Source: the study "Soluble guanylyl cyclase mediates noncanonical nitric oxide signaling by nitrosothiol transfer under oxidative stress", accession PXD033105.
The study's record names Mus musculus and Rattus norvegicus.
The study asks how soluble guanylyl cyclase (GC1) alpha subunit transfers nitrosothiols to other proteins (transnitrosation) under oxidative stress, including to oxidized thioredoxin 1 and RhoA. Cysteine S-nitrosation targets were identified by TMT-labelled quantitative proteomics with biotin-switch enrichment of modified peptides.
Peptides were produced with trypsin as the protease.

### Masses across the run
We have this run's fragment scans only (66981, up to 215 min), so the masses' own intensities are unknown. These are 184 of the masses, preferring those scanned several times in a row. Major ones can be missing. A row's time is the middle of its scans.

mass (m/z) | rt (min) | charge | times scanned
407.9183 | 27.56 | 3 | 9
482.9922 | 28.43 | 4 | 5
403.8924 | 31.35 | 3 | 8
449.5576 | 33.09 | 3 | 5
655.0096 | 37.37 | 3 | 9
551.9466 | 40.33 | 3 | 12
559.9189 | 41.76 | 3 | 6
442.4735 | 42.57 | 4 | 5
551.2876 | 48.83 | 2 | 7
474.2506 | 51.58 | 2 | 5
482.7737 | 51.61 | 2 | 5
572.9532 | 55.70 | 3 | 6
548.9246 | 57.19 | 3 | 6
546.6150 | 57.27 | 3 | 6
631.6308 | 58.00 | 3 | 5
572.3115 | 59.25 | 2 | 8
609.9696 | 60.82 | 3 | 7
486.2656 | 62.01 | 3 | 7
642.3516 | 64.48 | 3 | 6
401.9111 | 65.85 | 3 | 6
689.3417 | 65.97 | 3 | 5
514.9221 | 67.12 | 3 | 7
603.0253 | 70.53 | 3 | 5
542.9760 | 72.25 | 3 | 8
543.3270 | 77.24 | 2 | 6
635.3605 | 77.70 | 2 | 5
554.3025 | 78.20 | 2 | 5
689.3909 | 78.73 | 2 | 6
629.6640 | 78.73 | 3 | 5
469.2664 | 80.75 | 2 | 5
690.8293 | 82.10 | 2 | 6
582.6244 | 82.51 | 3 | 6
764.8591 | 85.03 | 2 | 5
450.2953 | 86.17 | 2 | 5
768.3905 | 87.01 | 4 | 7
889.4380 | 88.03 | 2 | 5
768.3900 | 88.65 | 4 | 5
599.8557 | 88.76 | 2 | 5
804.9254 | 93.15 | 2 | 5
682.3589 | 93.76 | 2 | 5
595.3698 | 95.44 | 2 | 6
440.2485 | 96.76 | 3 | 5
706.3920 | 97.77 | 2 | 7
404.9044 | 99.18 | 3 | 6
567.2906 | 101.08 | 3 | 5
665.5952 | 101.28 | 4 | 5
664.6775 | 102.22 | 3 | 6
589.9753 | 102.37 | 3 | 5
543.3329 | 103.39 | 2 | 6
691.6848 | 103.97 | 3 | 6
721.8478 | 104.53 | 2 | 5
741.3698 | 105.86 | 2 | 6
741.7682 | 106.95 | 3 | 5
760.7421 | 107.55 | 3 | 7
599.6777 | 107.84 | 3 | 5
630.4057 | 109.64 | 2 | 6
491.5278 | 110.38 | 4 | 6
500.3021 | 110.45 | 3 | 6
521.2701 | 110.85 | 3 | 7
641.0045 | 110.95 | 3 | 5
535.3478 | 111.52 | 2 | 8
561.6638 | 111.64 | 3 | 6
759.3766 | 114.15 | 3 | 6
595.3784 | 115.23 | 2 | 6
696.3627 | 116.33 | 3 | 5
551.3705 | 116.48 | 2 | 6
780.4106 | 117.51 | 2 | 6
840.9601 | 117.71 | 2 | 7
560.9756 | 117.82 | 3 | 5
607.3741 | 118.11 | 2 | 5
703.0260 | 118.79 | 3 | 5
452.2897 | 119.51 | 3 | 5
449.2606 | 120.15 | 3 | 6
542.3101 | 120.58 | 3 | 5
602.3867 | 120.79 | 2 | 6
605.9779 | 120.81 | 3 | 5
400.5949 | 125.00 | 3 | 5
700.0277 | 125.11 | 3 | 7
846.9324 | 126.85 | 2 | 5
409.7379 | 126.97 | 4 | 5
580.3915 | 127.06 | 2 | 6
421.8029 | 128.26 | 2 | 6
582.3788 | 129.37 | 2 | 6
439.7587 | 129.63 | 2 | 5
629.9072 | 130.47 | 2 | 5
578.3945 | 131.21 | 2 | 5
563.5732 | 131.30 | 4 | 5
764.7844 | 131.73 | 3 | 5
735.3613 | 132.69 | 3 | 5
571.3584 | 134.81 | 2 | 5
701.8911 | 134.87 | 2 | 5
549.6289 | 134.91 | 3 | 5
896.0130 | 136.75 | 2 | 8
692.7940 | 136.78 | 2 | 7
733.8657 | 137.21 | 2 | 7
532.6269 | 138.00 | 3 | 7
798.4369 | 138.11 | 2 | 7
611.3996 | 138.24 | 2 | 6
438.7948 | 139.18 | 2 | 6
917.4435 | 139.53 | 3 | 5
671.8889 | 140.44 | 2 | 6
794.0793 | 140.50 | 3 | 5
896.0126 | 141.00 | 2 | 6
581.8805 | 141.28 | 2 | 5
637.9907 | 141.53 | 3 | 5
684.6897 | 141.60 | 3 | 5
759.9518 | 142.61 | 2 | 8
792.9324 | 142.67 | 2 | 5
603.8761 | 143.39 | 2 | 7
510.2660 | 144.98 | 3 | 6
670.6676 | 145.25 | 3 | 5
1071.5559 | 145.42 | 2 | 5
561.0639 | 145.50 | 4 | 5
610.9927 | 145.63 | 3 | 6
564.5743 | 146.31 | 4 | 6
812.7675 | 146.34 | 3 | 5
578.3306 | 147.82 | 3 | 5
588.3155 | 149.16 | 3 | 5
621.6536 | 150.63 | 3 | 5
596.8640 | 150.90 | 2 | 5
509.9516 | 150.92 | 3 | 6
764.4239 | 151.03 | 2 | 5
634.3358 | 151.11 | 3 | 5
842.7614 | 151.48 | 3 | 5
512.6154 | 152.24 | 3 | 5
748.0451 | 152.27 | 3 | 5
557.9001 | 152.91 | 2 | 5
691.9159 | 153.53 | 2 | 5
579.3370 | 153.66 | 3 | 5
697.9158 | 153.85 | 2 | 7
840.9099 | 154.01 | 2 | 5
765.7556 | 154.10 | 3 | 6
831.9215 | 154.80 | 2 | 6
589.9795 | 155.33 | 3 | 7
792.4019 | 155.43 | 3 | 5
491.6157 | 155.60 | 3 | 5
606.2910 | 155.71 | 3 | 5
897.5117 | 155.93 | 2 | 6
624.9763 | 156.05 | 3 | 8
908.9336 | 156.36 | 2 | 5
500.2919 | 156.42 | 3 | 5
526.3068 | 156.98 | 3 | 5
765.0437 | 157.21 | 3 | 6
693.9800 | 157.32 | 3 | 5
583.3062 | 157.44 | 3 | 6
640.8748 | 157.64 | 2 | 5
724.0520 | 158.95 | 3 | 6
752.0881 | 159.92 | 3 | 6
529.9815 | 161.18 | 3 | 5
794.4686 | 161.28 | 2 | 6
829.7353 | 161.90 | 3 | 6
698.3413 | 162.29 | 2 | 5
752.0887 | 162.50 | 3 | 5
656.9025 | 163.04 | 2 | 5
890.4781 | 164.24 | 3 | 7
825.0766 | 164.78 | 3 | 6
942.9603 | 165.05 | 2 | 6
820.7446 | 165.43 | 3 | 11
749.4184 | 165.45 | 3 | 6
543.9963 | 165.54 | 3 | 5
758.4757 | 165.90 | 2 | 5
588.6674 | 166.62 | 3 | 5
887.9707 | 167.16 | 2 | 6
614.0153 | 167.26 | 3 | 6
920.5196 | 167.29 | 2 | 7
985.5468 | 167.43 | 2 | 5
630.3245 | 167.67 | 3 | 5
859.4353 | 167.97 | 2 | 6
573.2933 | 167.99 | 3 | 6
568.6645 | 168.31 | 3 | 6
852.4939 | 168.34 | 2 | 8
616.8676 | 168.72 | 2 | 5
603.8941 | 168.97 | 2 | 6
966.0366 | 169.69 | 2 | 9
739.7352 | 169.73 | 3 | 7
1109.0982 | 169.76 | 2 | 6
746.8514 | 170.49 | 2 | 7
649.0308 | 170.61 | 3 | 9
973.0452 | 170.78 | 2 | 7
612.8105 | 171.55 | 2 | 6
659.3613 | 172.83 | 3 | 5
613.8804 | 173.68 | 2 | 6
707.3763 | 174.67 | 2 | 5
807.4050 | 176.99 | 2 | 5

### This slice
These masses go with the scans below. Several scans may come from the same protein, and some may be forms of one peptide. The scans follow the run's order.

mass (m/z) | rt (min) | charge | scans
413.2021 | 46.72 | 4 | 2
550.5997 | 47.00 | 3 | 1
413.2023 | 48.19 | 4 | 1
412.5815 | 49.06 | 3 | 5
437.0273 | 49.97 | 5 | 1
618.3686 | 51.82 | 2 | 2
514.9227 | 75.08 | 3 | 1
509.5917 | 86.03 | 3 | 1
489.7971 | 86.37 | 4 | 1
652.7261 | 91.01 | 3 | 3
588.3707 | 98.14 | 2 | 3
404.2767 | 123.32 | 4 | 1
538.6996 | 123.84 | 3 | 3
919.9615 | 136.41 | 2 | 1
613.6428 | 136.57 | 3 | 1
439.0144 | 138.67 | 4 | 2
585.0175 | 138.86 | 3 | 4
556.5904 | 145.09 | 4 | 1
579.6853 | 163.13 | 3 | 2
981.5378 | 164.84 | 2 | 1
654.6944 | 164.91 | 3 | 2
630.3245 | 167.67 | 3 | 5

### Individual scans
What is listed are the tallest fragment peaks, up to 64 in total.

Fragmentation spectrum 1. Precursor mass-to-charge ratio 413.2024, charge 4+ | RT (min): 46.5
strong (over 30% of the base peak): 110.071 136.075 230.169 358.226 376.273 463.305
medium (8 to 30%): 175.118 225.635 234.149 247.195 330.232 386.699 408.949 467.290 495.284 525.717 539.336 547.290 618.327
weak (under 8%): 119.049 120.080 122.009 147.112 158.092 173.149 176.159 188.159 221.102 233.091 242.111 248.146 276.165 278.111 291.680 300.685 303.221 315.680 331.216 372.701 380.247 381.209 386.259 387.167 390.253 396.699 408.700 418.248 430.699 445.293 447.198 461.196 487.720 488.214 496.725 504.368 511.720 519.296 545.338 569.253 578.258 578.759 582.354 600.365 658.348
Candidate peptides:
1. [TMT6plex]-QHYNC[Methylthio]EHSK[TMT6plex] 0.99
Marked peaks: imm. H = 110.071 | imm. Y = 136.075 | whole tag = 230.169 | b2++ = 248.146 | YN internal = 278.111 | y3-H2O++ = 291.680 | y3++ = 300.685 | a1 = 330.232 | b1 = 358.226 | y1 = 376.273 | b4++ = 386.699 | parent-H2O++++ = 408.700 | parent-NH3++++ = 408.949 | y5-H2O++ = 430.699 | y2-H2O = 445.293 | b5++ = 461.196 | y2 = 463.305 | a2 = 467.290 | y6-H2O++ = 487.720 | y6-NH3++ = 488.214 | b2 = 495.284 | y6++ = 496.725 | b6++ = 525.717 | y7-H2O++ = 569.253 | y7++ = 578.258 | y7++ M+1 = 578.759 | y3-H2O = 582.354 | y3 = 600.365 | b3 = 658.348

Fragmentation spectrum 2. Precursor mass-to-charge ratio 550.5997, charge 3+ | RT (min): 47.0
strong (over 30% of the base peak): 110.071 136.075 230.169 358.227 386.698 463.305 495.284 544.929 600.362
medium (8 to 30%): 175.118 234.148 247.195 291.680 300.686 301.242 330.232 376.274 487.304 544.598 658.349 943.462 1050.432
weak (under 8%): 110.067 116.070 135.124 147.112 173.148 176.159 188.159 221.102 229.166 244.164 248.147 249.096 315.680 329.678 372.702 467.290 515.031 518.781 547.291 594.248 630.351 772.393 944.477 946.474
Same neutral mass as scan 1, in a different charge state and at about the same time. Shared peaks include scan 1's b2, b2++, b3, b4++, y1, y2, y3 and y3++.
Candidate peptides:
1. [TMT6plex]-QHYNC[Methylthio]EHSK[TMT6plex] 0.99
Marked peaks: imm. H = 110.071 | imm. Y = 136.075 | whole tag = 230.169 | b2++ = 248.147 | y3-H2O++ = 291.680 | y3++ = 300.686 | b3++ = 329.678 | a1 = 330.232 | b1 = 358.227 | y1 = 376.274 | b4++ = 386.698 | y2 = 463.305 | a2 = 467.290 | b2 = 495.284 | parent-H2O+++ = 544.598 | parent-NH3+++ = 544.929 | b7++ = 594.248 | y3 = 600.362 | a3 = 630.351 | b3 = 658.349 | b4 = 772.393 | b6 = 1050.432

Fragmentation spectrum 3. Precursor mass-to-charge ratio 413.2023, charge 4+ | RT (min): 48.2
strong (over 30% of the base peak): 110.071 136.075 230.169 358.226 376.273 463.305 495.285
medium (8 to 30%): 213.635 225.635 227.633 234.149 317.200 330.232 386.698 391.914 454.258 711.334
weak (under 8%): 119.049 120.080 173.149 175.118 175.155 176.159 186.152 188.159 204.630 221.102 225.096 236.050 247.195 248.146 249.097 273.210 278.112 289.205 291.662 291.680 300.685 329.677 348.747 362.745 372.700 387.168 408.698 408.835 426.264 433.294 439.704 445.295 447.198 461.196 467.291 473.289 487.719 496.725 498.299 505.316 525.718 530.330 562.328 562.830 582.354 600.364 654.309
Same precursor as scan 1, but 2 min later. Recurring here: that scan's b4++, b5++, b6++, y1, y2, y3, y3++ and y6++.
Candidate peptides:
1. [TMT6plex]-QHYNC[Methylthio]EHSK[TMT6plex] 0.99
Marked peaks: imm. H = 110.071 | imm. Y = 136.075 | HS internal = 225.096 | whole tag = 230.169 | b2++ = 248.146 | YN internal = 278.112 | y3-H2O++ = 291.680 | y3++ = 300.685 | b3++ = 329.677 | a1 = 330.232 | b1 = 358.226 | y1 = 376.273 | b4++ = 386.698 | parent-H2O++++ = 408.698 | y5++ = 439.704 | y2-H2O = 445.295 | b5++ = 461.196 | y2 = 463.305 | a2 = 467.291 | y6-H2O++ = 487.719 | b2 = 495.285 | y6++ = 496.725 | b6++ = 525.718 | y3-H2O = 582.354 | y3 = 600.364

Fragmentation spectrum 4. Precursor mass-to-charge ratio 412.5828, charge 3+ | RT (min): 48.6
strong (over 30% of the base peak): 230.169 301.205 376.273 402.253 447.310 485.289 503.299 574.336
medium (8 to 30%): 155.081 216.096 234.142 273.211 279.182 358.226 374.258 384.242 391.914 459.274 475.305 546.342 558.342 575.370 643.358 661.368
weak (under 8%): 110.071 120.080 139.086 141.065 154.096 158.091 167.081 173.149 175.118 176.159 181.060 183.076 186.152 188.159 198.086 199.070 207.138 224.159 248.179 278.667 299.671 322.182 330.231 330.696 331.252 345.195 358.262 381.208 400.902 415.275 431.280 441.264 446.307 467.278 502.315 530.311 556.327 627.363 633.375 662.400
Candidate peptides:
1. [TMT6plex]-ATTASQAK[TMT6plex] 0.99
Marked peaks: SQ-H2O internal = 198.086 | SQ internal = 216.096 | y2++ = 224.159 | whole tag = 230.169 | a1 = 273.211 | b1 = 301.205 | y1-H2O = 358.262 | a2 = 374.258 | y1 = 376.273 | b2-H2O = 384.242 | b2 = 402.253 | y2 = 447.310 | a3 = 475.305 | b3-H2O = 485.289 | b3 = 503.299 | a4 = 546.342 | b4-H2O = 556.327 | y3-NH3 = 558.342 | b4 = 574.336 | y3 = 575.370 | a5 = 633.375 | b5-H2O = 643.358 | b5 = 661.368 | y4 = 662.400

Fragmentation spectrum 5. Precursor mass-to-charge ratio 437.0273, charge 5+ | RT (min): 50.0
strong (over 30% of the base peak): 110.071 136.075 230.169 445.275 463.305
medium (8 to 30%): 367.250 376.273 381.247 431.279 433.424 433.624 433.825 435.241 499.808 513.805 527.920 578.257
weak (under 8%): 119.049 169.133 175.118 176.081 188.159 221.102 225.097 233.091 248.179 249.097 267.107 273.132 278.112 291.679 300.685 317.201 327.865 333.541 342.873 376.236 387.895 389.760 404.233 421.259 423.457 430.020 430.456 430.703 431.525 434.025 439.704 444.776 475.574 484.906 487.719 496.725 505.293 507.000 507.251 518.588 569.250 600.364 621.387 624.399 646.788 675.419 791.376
Relative to scan 1, the neutral mass is about 531.32 Da heavier. Recurring here: that scan's y1, y2, y3, y3++, y6++ and y7++. Moved by the same mass, divided by the ion's charge: that scan's b2++ to 513.805 (b5++ here), b6++ to 791.376 (b9++ here).
Candidate peptides:
1. [TMT6plex]-SSK[TMT6plex]QHYNC[Methylthio]EHSK[TMT6plex] 0.99
Marked peaks: imm. H = 110.071 | imm. Y = 136.075 | HS internal = 225.097 | whole tag = 230.169 | EH-H2O internal = 249.097 | EH internal = 267.107 | YN internal = 278.112 | y3-H2O++ = 291.679 | y3++ = 300.685 | b1 = 317.201 | b5+++ = 342.873 | a2 = 376.236 | y1 = 376.273 | b3++ = 381.247 | b2 = 404.233 | y5-H2O++ = 430.703 | y8+++ = 431.525 | parent-H2O^5 = 433.424 | parent-NH3^5 = 433.624 | parent-NH3^5 M+1 = 433.825 | parent-NH3^5 M+2 = 434.025 | b7+++ = 435.241 | y5++ = 439.704 | b4++ = 445.275 | y2 = 463.305 | b8+++ = 484.906 | y6-H2O++ = 487.719 | y6++ = 496.725 | b5-NH3++ = 505.293 | b5++ = 513.805 | b9+++ = 527.920 | y7-H2O++ = 569.250 | y7++ = 578.257 | y3 = 600.364 | y8++ = 646.788 | b9++ = 791.376

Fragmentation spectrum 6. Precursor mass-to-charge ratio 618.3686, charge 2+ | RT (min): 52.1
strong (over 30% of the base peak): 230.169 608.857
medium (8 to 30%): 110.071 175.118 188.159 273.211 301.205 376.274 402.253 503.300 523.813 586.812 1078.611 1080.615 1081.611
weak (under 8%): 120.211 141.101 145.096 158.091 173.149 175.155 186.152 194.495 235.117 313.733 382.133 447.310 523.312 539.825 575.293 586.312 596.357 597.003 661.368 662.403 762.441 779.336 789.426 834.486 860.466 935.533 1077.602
The same neutral mass as scan 4, in a different charge state, but 4 min later. Recurring here: scan 4's b1, b2, b3, b5, y1, y2 and y4.
Candidate peptides:
1. [TMT6plex]-ATTASQAK[TMT6plex] 0.99
Marked peaks: whole tag = 230.169 | a1 = 273.211 | b1 = 301.205 | y1 = 376.274 | b2 = 402.253 | y2 = 447.310 | b3 = 503.300 | b5 = 661.368 | y4 = 662.403 | b6 = 789.426 | y6 = 834.486 | b7 = 860.466 | y7 = 935.533

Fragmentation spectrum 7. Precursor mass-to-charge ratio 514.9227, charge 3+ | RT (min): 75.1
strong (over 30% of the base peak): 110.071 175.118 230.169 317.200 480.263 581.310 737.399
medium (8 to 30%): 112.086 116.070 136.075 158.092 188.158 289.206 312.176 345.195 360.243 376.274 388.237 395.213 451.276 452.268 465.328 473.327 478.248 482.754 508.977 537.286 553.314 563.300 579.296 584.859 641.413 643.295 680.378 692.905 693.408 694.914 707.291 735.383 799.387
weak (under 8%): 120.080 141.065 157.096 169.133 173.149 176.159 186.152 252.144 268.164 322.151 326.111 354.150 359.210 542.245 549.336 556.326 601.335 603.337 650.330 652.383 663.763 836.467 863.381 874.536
Candidate peptides:
1. [TMT6plex]-SYTVGVTM[Oxidation]M[Oxidation]HR 0.99
Marked peaks: imm. H = 110.071 | imm. R-NH3 = 112.086 | imm. Y = 136.075 | VG internal = 157.096 | y1-NH3 = 158.092 | y1 = 175.118 | whole tag = 230.169 | a1 = 289.206 | y2 = 312.176 | b1 = 317.200 | y5-CH4SO++ = 322.151 | y5++ = 354.150 | y3-CH4SO = 395.213 | a2 = 452.268 | b2 = 480.263 | y4-CH4SO = 542.245 | a3 = 553.314 | b3-H2O = 563.300 | b3 = 581.310 | y5-CH4SO = 643.295 | a4 = 652.383 | b4 = 680.378 | y5 = 707.291 | b5 = 737.399 | y7-CH4SO = 799.387 | b6 = 836.467 | y7 = 863.381

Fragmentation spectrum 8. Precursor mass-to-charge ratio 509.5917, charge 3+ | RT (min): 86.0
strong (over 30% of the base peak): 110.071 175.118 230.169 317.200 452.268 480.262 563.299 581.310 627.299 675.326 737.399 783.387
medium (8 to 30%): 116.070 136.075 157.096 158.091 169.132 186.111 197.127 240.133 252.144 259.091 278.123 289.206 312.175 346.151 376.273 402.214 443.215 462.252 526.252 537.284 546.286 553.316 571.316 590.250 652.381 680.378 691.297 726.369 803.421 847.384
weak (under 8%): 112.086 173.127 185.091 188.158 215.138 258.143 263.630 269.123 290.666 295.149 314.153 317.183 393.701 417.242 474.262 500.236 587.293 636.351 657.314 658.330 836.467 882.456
Relative to scan 7, this peptide measures about 15.99 Da lighter. Shared peaks include that scan's b1, b2, b3, b4, b5, b6, y1 and y2. Shifted by that mass, divided by the ion's charge: scan 7's y5 to 691.297, y5++ to 346.151, y7 to 847.384.
Candidate peptides:
1. [TMT6plex]-SYTVGVTM[Oxidation]MHR 0.98
Marked peaks: imm. H = 110.071 | imm. R-NH3 = 112.086 | imm. Y = 136.075 | VG internal = 157.096 | y1-NH3 = 158.091 | y1 = 175.118 | whole tag = 230.169 | TVG-H2O internal = 240.133 | TVG internal = 258.143 | a1 = 289.206 | y2-NH3 = 295.149 | y2 = 312.175 | y5-CH4SO++ = 314.153 | b1 = 317.200 | y5++ = 346.151 | y3 = 443.215 | a2 = 452.268 | b2-H2O = 462.252 | b2 = 480.262 | y4-CH4SO = 526.252 | a3 = 553.316 | b3-H2O = 563.299 | b3 = 581.310 | y4 = 590.250 | y5-CH4SO = 627.299 | a4 = 652.381 | b4 = 680.378 | y5 = 691.297 | y6-CH4SO = 726.369 | b5 = 737.399 | y7-CH4SO = 783.387 | b6 = 836.467 | y7 = 847.384 | y8-CH4SO = 882.456

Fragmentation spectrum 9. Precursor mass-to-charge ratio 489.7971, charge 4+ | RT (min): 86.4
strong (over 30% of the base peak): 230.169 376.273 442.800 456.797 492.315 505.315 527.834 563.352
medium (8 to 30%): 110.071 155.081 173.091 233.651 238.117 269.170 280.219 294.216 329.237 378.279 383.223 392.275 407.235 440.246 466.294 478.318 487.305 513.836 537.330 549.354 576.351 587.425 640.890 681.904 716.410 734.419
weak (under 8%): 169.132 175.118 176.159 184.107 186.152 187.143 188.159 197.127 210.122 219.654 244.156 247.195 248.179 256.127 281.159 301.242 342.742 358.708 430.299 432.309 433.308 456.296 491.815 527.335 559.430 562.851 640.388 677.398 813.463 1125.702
Candidate peptides:
1. [TMT6plex]-K[TMT6plex]PVEAAAPGTAEK[TMT6plex] 0.99
Marked peaks: PG internal = 155.081 | PV-CO internal = 169.132 | TA internal = 173.091 | PV internal = 197.127 | whole tag = 230.169 | PGT-H2O internal = 238.117 | y2-H2O++ = 244.156 | PGT internal = 256.127 | b1++ = 294.216 | b2++ = 342.742 | y5-H2O++ = 358.708 | y1 = 376.273 | b3++ = 392.275 | y6-H2O++ = 407.235 | b4++ = 456.797 | y2-H2O = 487.305 | b5++ = 492.315 | y2 = 505.315 | b6++ = 527.834 | a1 = 559.430 | b7++ = 563.352 | y3 = 576.351 | b1 = 587.425 | b9++ = 640.388 | b9++ M+1 = 640.890 | y4 = 677.398 | b10-H2O++ = 681.904 | y5-H2O = 716.410 | y5 = 734.419 | y6-H2O = 813.463 | b7 = 1125.702

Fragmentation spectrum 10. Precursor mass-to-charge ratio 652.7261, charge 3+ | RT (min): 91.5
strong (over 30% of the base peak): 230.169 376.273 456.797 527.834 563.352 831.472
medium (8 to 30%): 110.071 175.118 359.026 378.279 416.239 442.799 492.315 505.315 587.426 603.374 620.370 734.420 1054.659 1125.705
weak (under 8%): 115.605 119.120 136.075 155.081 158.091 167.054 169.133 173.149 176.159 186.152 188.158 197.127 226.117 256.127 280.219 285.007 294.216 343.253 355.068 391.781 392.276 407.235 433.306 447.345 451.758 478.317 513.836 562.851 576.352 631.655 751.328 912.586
The same neutral mass as scan 9, in a different charge state, but 5 min later. Shared peaks include scan 9's b5++, b6++, b7, b7++, y1, y2, y3 and y5.
Candidate peptides:
1. [TMT6plex]-K[TMT6plex]PVEAAAPGTAEK[TMT6plex] 0.99
Marked peaks: PG internal = 155.081 | PV-CO internal = 169.133 | PV internal = 197.127 | APG internal = 226.117 | whole tag = 230.169 | PGT internal = 256.127 | b1++ = 294.216 | y1 = 376.273 | b3++ = 392.276 | y6-H2O++ = 407.235 | y6++ = 416.239 | y7++ = 451.758 | b4++ = 456.797 | b5++ = 492.315 | y2 = 505.315 | b6++ = 527.834 | b7++ = 563.352 | y3 = 576.352 | b1 = 587.426 | y5 = 734.420 | y6 = 831.472 | b4 = 912.586 | b6 = 1054.659 | b7 = 1125.705

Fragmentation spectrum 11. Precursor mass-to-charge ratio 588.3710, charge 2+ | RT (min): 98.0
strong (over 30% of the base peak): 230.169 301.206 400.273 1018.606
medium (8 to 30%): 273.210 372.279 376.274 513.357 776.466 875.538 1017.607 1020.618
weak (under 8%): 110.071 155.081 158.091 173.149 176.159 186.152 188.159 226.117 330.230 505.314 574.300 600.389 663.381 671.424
Candidate peptides:
1. [TMT6plex]-AVLSAEK[TMT6plex] 0.99
Marked peaks: whole tag = 230.169 | a1 = 273.210 | b1 = 301.206 | a2 = 372.279 | y1 = 376.274 | b2 = 400.273 | y2 = 505.314 | b3 = 513.357 | b4 = 600.389 | y4 = 663.381 | b5 = 671.424 | y5 = 776.466 | y6 = 875.538

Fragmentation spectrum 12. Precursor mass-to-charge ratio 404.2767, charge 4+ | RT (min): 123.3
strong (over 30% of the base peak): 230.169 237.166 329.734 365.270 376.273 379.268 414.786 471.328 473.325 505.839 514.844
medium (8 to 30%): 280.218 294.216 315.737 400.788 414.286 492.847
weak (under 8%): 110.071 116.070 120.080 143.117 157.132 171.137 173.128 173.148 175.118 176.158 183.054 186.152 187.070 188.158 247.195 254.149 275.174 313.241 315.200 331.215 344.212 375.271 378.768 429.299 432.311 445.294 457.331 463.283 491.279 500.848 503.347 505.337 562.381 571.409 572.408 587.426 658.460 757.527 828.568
Candidate peptides:
1. [TMT6plex]-K[TMT6plex]AVAISLPK[TMT6plex] 0.99
Marked peaks: whole tag = 230.169 | y2++ = 237.166 | b1++ = 294.216 | b2++ = 329.734 | y1 = 376.273 | b3++ = 379.268 | b4++ = 414.786 | b5++ = 471.328 | y2 = 473.325 | b6-H2O++ = 505.839 | b6++ = 514.844 | b7-H2O++ = 562.381 | b1 = 587.426 | b2 = 658.460 | b3 = 757.527 | b4 = 828.568

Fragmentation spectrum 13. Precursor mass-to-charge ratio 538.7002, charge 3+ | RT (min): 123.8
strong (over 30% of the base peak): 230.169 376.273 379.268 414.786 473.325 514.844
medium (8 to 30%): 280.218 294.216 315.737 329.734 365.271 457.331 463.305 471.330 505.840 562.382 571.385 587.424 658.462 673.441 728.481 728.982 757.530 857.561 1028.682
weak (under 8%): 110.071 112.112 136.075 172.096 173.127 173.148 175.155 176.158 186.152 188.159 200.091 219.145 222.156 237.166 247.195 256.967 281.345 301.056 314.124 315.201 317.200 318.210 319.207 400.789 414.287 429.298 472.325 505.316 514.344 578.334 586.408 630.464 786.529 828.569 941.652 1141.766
The same neutral mass as scan 12, at another charge. The peaks in common include that scan's b3++, b4, b4++, b5++, b6++, y1, y2 and y2++.
Candidate peptides:
1. [TMT6plex]-K[TMT6plex]AVAISLPK[TMT6plex] 0.99
Marked peaks: whole tag = 230.169 | y2++ = 237.166 | b1++ = 294.216 | b2++ = 329.734 | y1 = 376.273 | b3++ = 379.268 | b4++ = 414.786 | b5++ = 471.330 | y2 = 473.325 | b6-H2O++ = 505.840 | b6++ = 514.844 | b7-H2O++ = 562.382 | b7++ = 571.385 | y3 = 586.408 | b1 = 587.424 | a2 = 630.464 | b2 = 658.462 | y4 = 673.441 | b3 = 757.530 | y5 = 786.529 | b4 = 828.569 | y6 = 857.561 | b5 = 941.652 | b6 = 1028.682 | b7 = 1141.766

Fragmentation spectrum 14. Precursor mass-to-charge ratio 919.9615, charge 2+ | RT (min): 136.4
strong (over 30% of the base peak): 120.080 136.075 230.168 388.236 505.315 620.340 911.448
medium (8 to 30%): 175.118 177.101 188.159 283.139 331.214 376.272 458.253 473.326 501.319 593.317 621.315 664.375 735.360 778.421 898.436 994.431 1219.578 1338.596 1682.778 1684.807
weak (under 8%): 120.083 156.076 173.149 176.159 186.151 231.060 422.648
Candidate peptides:
1. [TMT6plex]-TGLYNYYDDEK[TMT6plex] 0.99
Marked peaks: imm. Y = 136.075 | whole tag = 230.168 | DD internal = 231.060 | b1 = 331.214 | y1 = 376.272 | b2 = 388.236 | a3 = 473.326 | b3 = 501.319 | y2 = 505.315 | y3 = 620.340 | b4 = 664.375 | y4 = 735.360 | b5 = 778.421 | y5 = 898.436 | parent-NH3++ = 911.448 | b8 = 1219.578 | y8 = 1338.596

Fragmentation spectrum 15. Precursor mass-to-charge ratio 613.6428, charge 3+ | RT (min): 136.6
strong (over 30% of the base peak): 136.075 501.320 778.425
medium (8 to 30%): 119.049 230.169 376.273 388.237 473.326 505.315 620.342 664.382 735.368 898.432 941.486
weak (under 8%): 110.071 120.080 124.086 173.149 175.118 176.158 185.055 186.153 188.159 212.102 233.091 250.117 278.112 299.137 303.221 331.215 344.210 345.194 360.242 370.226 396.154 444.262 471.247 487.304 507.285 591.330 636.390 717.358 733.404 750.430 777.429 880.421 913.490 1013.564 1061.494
Same neutral mass as scan 14, at another charge and at about the same time. The peaks in common include that scan's b3, b4, b5, y1, y2, y3, y4 and y5.
Candidate peptides:
1. [TMT6plex]-TGLYNYYDDEK[TMT6plex] 0.99
Marked peaks: imm. Y = 136.075 | whole tag = 230.169 | YN-CO internal = 250.117 | YN internal = 278.112 | a1 = 303.221 | b1 = 331.215 | a2 = 360.242 | b2-H2O = 370.226 | y1 = 376.273 | b2 = 388.237 | a3 = 473.326 | y2-H2O = 487.304 | b3 = 501.320 | y2 = 505.315 | y3 = 620.342 | a4 = 636.390 | b4 = 664.382 | y4-H2O = 717.358 | y4 = 735.368 | a5 = 750.430 | b5 = 778.425 | y5-H2O = 880.421 | y5 = 898.432 | a6 = 913.490 | b6 = 941.486 | y6 = 1061.494

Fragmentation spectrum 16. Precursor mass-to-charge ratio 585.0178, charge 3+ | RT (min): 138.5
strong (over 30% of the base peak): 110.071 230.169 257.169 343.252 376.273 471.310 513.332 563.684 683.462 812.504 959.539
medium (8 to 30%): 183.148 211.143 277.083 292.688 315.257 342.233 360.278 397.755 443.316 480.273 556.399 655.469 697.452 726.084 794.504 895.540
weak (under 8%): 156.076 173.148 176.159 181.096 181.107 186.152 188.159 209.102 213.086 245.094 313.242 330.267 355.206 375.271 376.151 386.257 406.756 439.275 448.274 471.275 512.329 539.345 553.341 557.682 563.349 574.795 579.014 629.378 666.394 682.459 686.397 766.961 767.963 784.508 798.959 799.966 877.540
Candidate peptides:
1. [TMT6plex]-LQLVEM[Oxidation]PLAHK[TMT6plex] 0.99
Marked peaks: imm. H = 110.071 | AH-CO internal = 181.107 | PL-CO internal = 183.148 | AH internal = 209.102 | PL internal = 211.143 | whole tag = 230.169 | M[Oxidation]P internal = 245.094 | y2++ = 257.169 | EM[Oxidation] internal = 277.083 | y3++ = 292.688 | a1 = 315.257 | b1 = 343.252 | VEM[Oxidation] internal = 376.151 | y1 = 376.273 | y5++ = 397.755 | y6-CH4SO++ = 439.275 | a2 = 443.316 | y6++ = 471.275 | b2 = 471.310 | y2 = 513.332 | a3 = 556.399 | parent-CH4SO+++ = 563.684 | parent-H2O+++ = 579.014 | a4 = 655.469 | b4 = 683.462 | y4 = 697.452 | a5 = 784.508 | y5 = 794.504 | b5 = 812.504 | y6-CH4SO = 877.540 | b6-CH4SO = 895.540 | b6 = 959.539

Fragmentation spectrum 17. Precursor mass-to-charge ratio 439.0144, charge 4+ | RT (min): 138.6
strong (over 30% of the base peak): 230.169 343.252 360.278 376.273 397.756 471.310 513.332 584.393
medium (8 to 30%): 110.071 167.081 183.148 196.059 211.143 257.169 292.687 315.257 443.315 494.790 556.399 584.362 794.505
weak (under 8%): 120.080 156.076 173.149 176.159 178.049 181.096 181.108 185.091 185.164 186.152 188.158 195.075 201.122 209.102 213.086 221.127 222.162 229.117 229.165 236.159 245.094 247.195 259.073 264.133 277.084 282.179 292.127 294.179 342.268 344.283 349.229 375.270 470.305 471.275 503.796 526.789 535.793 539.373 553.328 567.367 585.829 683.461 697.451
Same neutral mass as scan 16, in a different charge state and at about the same time. Shared peaks include that scan's y1, y2, y2++, y3++, y4, y5, y5++ and y6++.
Candidate peptides:
1. [TMT6plex]-LQLVEM[Oxidation]PLAHK[TMT6plex] 0.99
Marked peaks: imm. H = 110.071 | AH-CO internal = 181.108 | PL-CO internal = 183.148 | VE-CO internal = 201.122 | AH internal = 209.102 | PL internal = 211.143 | VE internal = 229.117 | whole tag = 230.169 | M[Oxidation]P internal = 245.094 | y2++ = 257.169 | EM[Oxidation]-H2O internal = 259.073 | EM[Oxidation] internal = 277.084 | PLA internal = 282.179 | y3++ = 292.687 | a1 = 315.257 | b1 = 343.252 | y4++ = 349.229 | y1 = 376.273 | y5++ = 397.756 | a2 = 443.315 | y6++ = 471.275 | b2 = 471.310 | y7-CH4SO++ = 503.796 | y2 = 513.332 | y7-H2O++ = 526.789 | y7++ = 535.793 | a3 = 556.399 | b3-NH3 = 567.367 | y3 = 584.362 | b3 = 584.393 | b4 = 683.461 | y4 = 697.451 | y5 = 794.505

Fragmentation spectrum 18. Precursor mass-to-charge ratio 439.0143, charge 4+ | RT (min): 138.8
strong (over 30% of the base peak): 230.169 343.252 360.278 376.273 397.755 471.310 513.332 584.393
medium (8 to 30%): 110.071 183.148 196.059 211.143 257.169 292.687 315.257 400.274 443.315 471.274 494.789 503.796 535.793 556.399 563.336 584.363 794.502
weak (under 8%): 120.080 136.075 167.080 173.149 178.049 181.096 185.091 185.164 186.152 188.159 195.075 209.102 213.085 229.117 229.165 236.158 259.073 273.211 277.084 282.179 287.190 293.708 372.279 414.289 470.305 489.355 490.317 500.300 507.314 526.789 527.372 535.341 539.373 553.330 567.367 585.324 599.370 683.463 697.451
The same precursor as scan 17 and at about the same time. The peaks in common include scan 17's y2++, y3, y3++, y4, y5, y5++, y6++ and y7++.
Candidate peptides:
1. [TMT6plex]-LQLVEM[Oxidation]PLAHK[TMT6plex] 0.99
Marked peaks: imm. H = 110.071 | PL-CO internal = 183.148 | AH internal = 209.102 | PL internal = 211.143 | VE internal = 229.117 | whole tag = 230.169 | y2++ = 257.169 | EM[Oxidation]-H2O internal = 259.073 | EM[Oxidation] internal = 277.084 | PLA internal = 282.179 | y3++ = 292.687 | a1 = 315.257 | b1 = 343.252 | y1 = 376.273 | y5++ = 397.755 | a2 = 443.315 | y6++ = 471.274 | b2 = 471.310 | y7-CH4SO++ = 503.796 | y2 = 513.332 | y7-H2O++ = 526.789 | y7++ = 535.793 | y8-CH4SO++ = 553.330 | a3 = 556.399 | b3-NH3 = 567.367 | y3 = 584.363 | b3 = 584.393 | y8++ = 585.324 | b4 = 683.463 | y4 = 697.451 | y5 = 794.502

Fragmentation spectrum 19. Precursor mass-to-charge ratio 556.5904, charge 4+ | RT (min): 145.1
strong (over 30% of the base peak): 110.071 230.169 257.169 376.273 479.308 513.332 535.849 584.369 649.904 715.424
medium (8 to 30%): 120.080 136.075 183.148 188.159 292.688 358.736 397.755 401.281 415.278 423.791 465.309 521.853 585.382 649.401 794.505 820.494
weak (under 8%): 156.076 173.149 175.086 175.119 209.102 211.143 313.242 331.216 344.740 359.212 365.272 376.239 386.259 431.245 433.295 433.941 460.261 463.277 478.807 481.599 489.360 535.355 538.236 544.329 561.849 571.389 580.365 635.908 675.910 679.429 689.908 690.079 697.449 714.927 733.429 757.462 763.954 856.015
Against scan 16, this peptide measures about 470.30 Da heavier. Shared peaks include that scan's y1, y2, y2++, y3++, y4, y5 and y5++.
Candidate peptides:
1. [TMT6plex]-EK[TMT6plex]LQLVEMPLAHK[TMT6plex] 0.99
Marked peaks: imm. H = 110.071 | PL-CO internal = 183.148 | AH internal = 209.102 | PL internal = 211.143 | whole tag = 230.169 | y2++ = 257.169 | y3++ = 292.688 | a1 = 331.216 | b2++ = 358.736 | b1 = 359.212 | y1 = 376.273 | y5++ = 397.755 | b3++ = 415.278 | y6++ = 463.277 | b4++ = 479.308 | y2 = 513.332 | b5++ = 535.849 | y3 = 584.369 | b6++ = 585.382 | b7++ = 649.904 | y4 = 697.449 | b8++ = 715.424 | b9++ = 763.954 | y5 = 794.505 | b10++ = 820.494 | b11++ = 856.015

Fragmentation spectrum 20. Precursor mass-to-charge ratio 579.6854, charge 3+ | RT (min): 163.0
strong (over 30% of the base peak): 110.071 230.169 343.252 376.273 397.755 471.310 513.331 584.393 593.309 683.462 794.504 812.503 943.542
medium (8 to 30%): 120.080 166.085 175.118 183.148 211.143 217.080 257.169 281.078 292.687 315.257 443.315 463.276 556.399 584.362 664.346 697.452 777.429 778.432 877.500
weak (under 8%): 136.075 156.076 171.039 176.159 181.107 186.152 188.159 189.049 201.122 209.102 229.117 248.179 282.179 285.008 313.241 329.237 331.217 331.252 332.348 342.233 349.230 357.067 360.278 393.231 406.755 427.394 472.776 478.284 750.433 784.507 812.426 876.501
Relative to scan 18, this peptide measures about 15.99 Da lighter. Shared peaks include scan 18's y1, y2, y2++, y3, y3++, y4, y5 and y5++. Shifted by that mass, divided by the ion's charge: scan 18's y6++ to 463.276.
Candidate peptides:
1. [TMT6plex]-LQLVEMPLAHK[TMT6plex] 0.99
Marked peaks: imm. H = 110.071 | AH-CO internal = 181.107 | PL-CO internal = 183.148 | VE-CO internal = 201.122 | AH internal = 209.102 | PL internal = 211.143 | VE internal = 229.117 | whole tag = 230.169 | y2++ = 257.169 | PLA internal = 282.179 | y3++ = 292.687 | a1 = 315.257 | b1 = 343.252 | y4++ = 349.230 | y1 = 376.273 | y5++ = 397.755 | a2 = 443.315 | y6++ = 463.276 | b2 = 471.310 | y2 = 513.331 | a3 = 556.399 | y3 = 584.362 | b3 = 584.393 | b4 = 683.462 | y4 = 697.452 | a5 = 784.507 | y5 = 794.504 | b5 = 812.503 | b6 = 943.542

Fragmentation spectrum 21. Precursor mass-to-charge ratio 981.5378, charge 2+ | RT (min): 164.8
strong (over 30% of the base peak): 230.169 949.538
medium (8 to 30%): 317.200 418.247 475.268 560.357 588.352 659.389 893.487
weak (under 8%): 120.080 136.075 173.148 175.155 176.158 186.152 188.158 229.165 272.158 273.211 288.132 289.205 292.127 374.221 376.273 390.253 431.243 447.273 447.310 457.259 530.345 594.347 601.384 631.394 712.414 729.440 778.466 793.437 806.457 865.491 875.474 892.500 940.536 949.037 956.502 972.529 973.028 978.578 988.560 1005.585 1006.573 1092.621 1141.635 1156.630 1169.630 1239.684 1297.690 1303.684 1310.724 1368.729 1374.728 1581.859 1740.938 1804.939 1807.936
Candidate peptides:
1. [TMT6plex]-STGLAFSLYQAM[Oxidation]AK[TMT6plex] 0.99
Marked peaks: imm. F = 120.080 | imm. Y = 136.075 | whole tag = 230.169 | TGL internal = 272.158 | a1 = 289.205 | YQ internal = 292.127 | b1 = 317.200 | y1 = 376.273 | a2 = 390.253 | b2 = 418.247 | a3 = 447.273 | y2 = 447.310 | b3-H2O = 457.259 | b3 = 475.268 | y3-CH4SO = 530.345 | a4 = 560.357 | b4 = 588.352 | y3 = 594.347 | y4-CH4SO = 601.384 | a5 = 631.394 | b5 = 659.389 | y5-CH4SO = 729.440 | a6 = 778.466 | y5 = 793.437 | b6 = 806.457 | a7 = 865.491 | b7-H2O = 875.474 | y6-CH4SO = 892.500 | b7 = 893.487 | parent-CH4SO++ = 949.538 | y6 = 956.502 | parent-H2O++ = 972.529 | parent-NH3++ = 973.028 | a8 = 978.578 | b8-H2O = 988.560 | y7-CH4SO = 1005.585 | b8 = 1006.573 | y8-CH4SO = 1092.621 | a9 = 1141.635 | b9 = 1169.630 | y9-CH4SO = 1239.684 | b10 = 1297.690 | y9 = 1303.684 | y10-CH4SO = 1310.724 | b11 = 1368.729 | y10 = 1374.728

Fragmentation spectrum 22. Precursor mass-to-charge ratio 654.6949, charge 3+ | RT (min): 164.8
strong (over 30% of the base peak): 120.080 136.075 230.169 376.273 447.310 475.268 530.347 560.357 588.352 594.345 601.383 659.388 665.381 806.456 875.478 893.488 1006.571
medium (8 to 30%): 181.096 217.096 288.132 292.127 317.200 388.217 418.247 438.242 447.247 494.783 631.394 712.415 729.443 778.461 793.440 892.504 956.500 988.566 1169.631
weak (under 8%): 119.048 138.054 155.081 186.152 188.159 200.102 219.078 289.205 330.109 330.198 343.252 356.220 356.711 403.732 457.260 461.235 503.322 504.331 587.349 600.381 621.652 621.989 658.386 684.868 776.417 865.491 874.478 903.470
The same neutral mass as scan 21, in a different charge state and at about the same time. The peaks in common include scan 21's b7, b8, b9, y1, y2, y3, y5 and y6.
Candidate peptides:
1. [TMT6plex]-STGLAFSLYQAM[Oxidation]AK[TMT6plex] 0.99
Marked peaks: imm. F = 120.080 | imm. Y = 136.075 | QA internal = 200.102 | AM[Oxidation] internal = 219.078 | whole tag = 230.169 | a1 = 289.205 | YQ internal = 292.127 | b1 = 317.200 | y1 = 376.273 | b2 = 418.247 | y2 = 447.310 | b3-H2O = 457.260 | b3 = 475.268 | y3-CH4SO = 530.347 | a4 = 560.357 | b4 = 588.352 | y3 = 594.345 | y4-CH4SO = 601.383 | a5 = 631.394 | b5 = 659.388 | y4 = 665.381 | y5-CH4SO = 729.443 | y5-NH3 = 776.417 | a6 = 778.461 | y5 = 793.440 | b6 = 806.456 | a7 = 865.491 | b7-H2O = 875.478 | y6-CH4SO = 892.504 | b7 = 893.488 | y6 = 956.500 | b8-H2O = 988.566 | b8 = 1006.571 | b9 = 1169.631

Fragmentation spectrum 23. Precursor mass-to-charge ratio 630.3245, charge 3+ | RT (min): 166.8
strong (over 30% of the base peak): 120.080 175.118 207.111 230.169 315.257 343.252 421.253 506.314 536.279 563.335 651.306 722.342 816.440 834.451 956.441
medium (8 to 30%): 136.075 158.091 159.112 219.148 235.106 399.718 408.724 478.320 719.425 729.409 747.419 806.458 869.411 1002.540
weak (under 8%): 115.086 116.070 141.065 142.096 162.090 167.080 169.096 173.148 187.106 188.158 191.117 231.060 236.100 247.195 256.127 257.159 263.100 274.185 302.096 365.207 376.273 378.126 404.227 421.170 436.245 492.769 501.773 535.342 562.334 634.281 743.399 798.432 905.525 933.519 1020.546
Candidate peptides:
1. [TMT6plex]-LYGPSSVSFADDFVR 0.99
Marked peaks: imm. F = 120.080 | imm. Y = 136.075 | y1-NH3 = 158.091 | SV-CO internal = 159.112 | SV-H2O internal = 169.096 | y1 = 175.118 | SV internal = 187.106 | SF-CO internal = 207.111 | whole tag = 230.169 | DD internal = 231.060 | SF internal = 235.106 | y2-NH3 = 257.159 | DF internal = 263.100 | y2 = 274.185 | ADD internal = 302.096 | a1 = 315.257 | b1 = 343.252 | DDF internal = 378.126 | y3-NH3 = 404.227 | SFAD internal = 421.170 | y3 = 421.253 | a2 = 478.320 | b2 = 506.314 | a3 = 535.342 | y4 = 536.279 | b3 = 563.335 | y5-NH3 = 634.281 | y5 = 651.306 | a5 = 719.425 | y6 = 722.342 | b5-H2O = 729.409 | b5 = 747.419 | a6 = 806.458 | b6-H2O = 816.440 | b6 = 834.451 | y7 = 869.411 | a7 = 905.525 | b7 = 933.519 | y8 = 956.441 | b8-H2O = 1002.540 | b8 = 1020.546

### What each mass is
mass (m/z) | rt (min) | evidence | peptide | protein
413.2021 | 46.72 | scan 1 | [TMT6plex]-QHYNC[Methylthio]EHSK[TMT6plex] | Serpinh1
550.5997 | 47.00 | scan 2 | [TMT6plex]-QHYNC[Methylthio]EHSK[TMT6plex] | Serpinh1
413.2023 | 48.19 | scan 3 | [TMT6plex]-QHYNC[Methylthio]EHSK[TMT6plex] | Serpinh1
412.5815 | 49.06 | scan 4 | [TMT6plex]-ATTASQAK[TMT6plex] | Serpinh1
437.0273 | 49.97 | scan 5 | [TMT6plex]-SSK[TMT6plex]QHYNC[Methylthio]EHSK[TMT6plex] | Serpinh1
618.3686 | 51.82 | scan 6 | [TMT6plex]-ATTASQAK[TMT6plex] | Serpinh1
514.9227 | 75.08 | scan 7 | [TMT6plex]-SYTVGVTM[Oxidation]M[Oxidation]HR | Serpinh1
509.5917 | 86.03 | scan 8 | [TMT6plex]-SYTVGVTM[Oxidation]MHR | Serpinh1
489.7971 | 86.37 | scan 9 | [TMT6plex]-K[TMT6plex]PVEAAAPGTAEK[TMT6plex] | Serpinh1
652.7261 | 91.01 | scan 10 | [TMT6plex]-K[TMT6plex]PVEAAAPGTAEK[TMT6plex] | Serpinh1
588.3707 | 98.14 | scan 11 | [TMT6plex]-AVLSAEK[TMT6plex] | Serpinh1 (or a close relative)
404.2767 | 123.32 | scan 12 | [TMT6plex]-K[TMT6plex]AVAISLPK[TMT6plex] | Serpinh1
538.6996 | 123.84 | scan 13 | [TMT6plex]-K[TMT6plex]AVAISLPK[TMT6plex] | Serpinh1
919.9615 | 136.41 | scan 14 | [TMT6plex]-TGLYNYYDDEK[TMT6plex] | Serpinh1
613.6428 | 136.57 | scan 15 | [TMT6plex]-TGLYNYYDDEK[TMT6plex] | Serpinh1
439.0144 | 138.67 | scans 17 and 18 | [TMT6plex]-LQLVEM[Oxidation]PLAHK[TMT6plex] | Serpinh1
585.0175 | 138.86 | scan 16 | [TMT6plex]-LQLVEM[Oxidation]PLAHK[TMT6plex] | Serpinh1
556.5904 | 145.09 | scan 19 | [TMT6plex]-EK[TMT6plex]LQLVEMPLAHK[TMT6plex] | Serpinh1
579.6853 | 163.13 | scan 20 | [TMT6plex]-LQLVEMPLAHK[TMT6plex] | Serpinh1
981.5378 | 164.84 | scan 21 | [TMT6plex]-STGLAFSLYQAM[Oxidation]AK[TMT6plex] | Serpinh1
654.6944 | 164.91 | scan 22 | [TMT6plex]-STGLAFSLYQAM[Oxidation]AK[TMT6plex] | Serpinh1
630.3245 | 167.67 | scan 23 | [TMT6plex]-LYGPSSVSFADDFVR | Serpinh1

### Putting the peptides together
- Scans 1, 2, 3, 4, 5, 6, 7, 8, 9, 10, 11, 12, 13, 14, 15, 16, 17, 18, 19, 20, 21, 22 and 23: 12 peptides of Serpin H1 (Serpinh1, P29457, Rattus norvegicus). These scans cover residues 22-34, 46-59, 86-100, 133-159, 228-262 and 299-307 of its 417 residues. 1 of the peptides could also come from a close relative.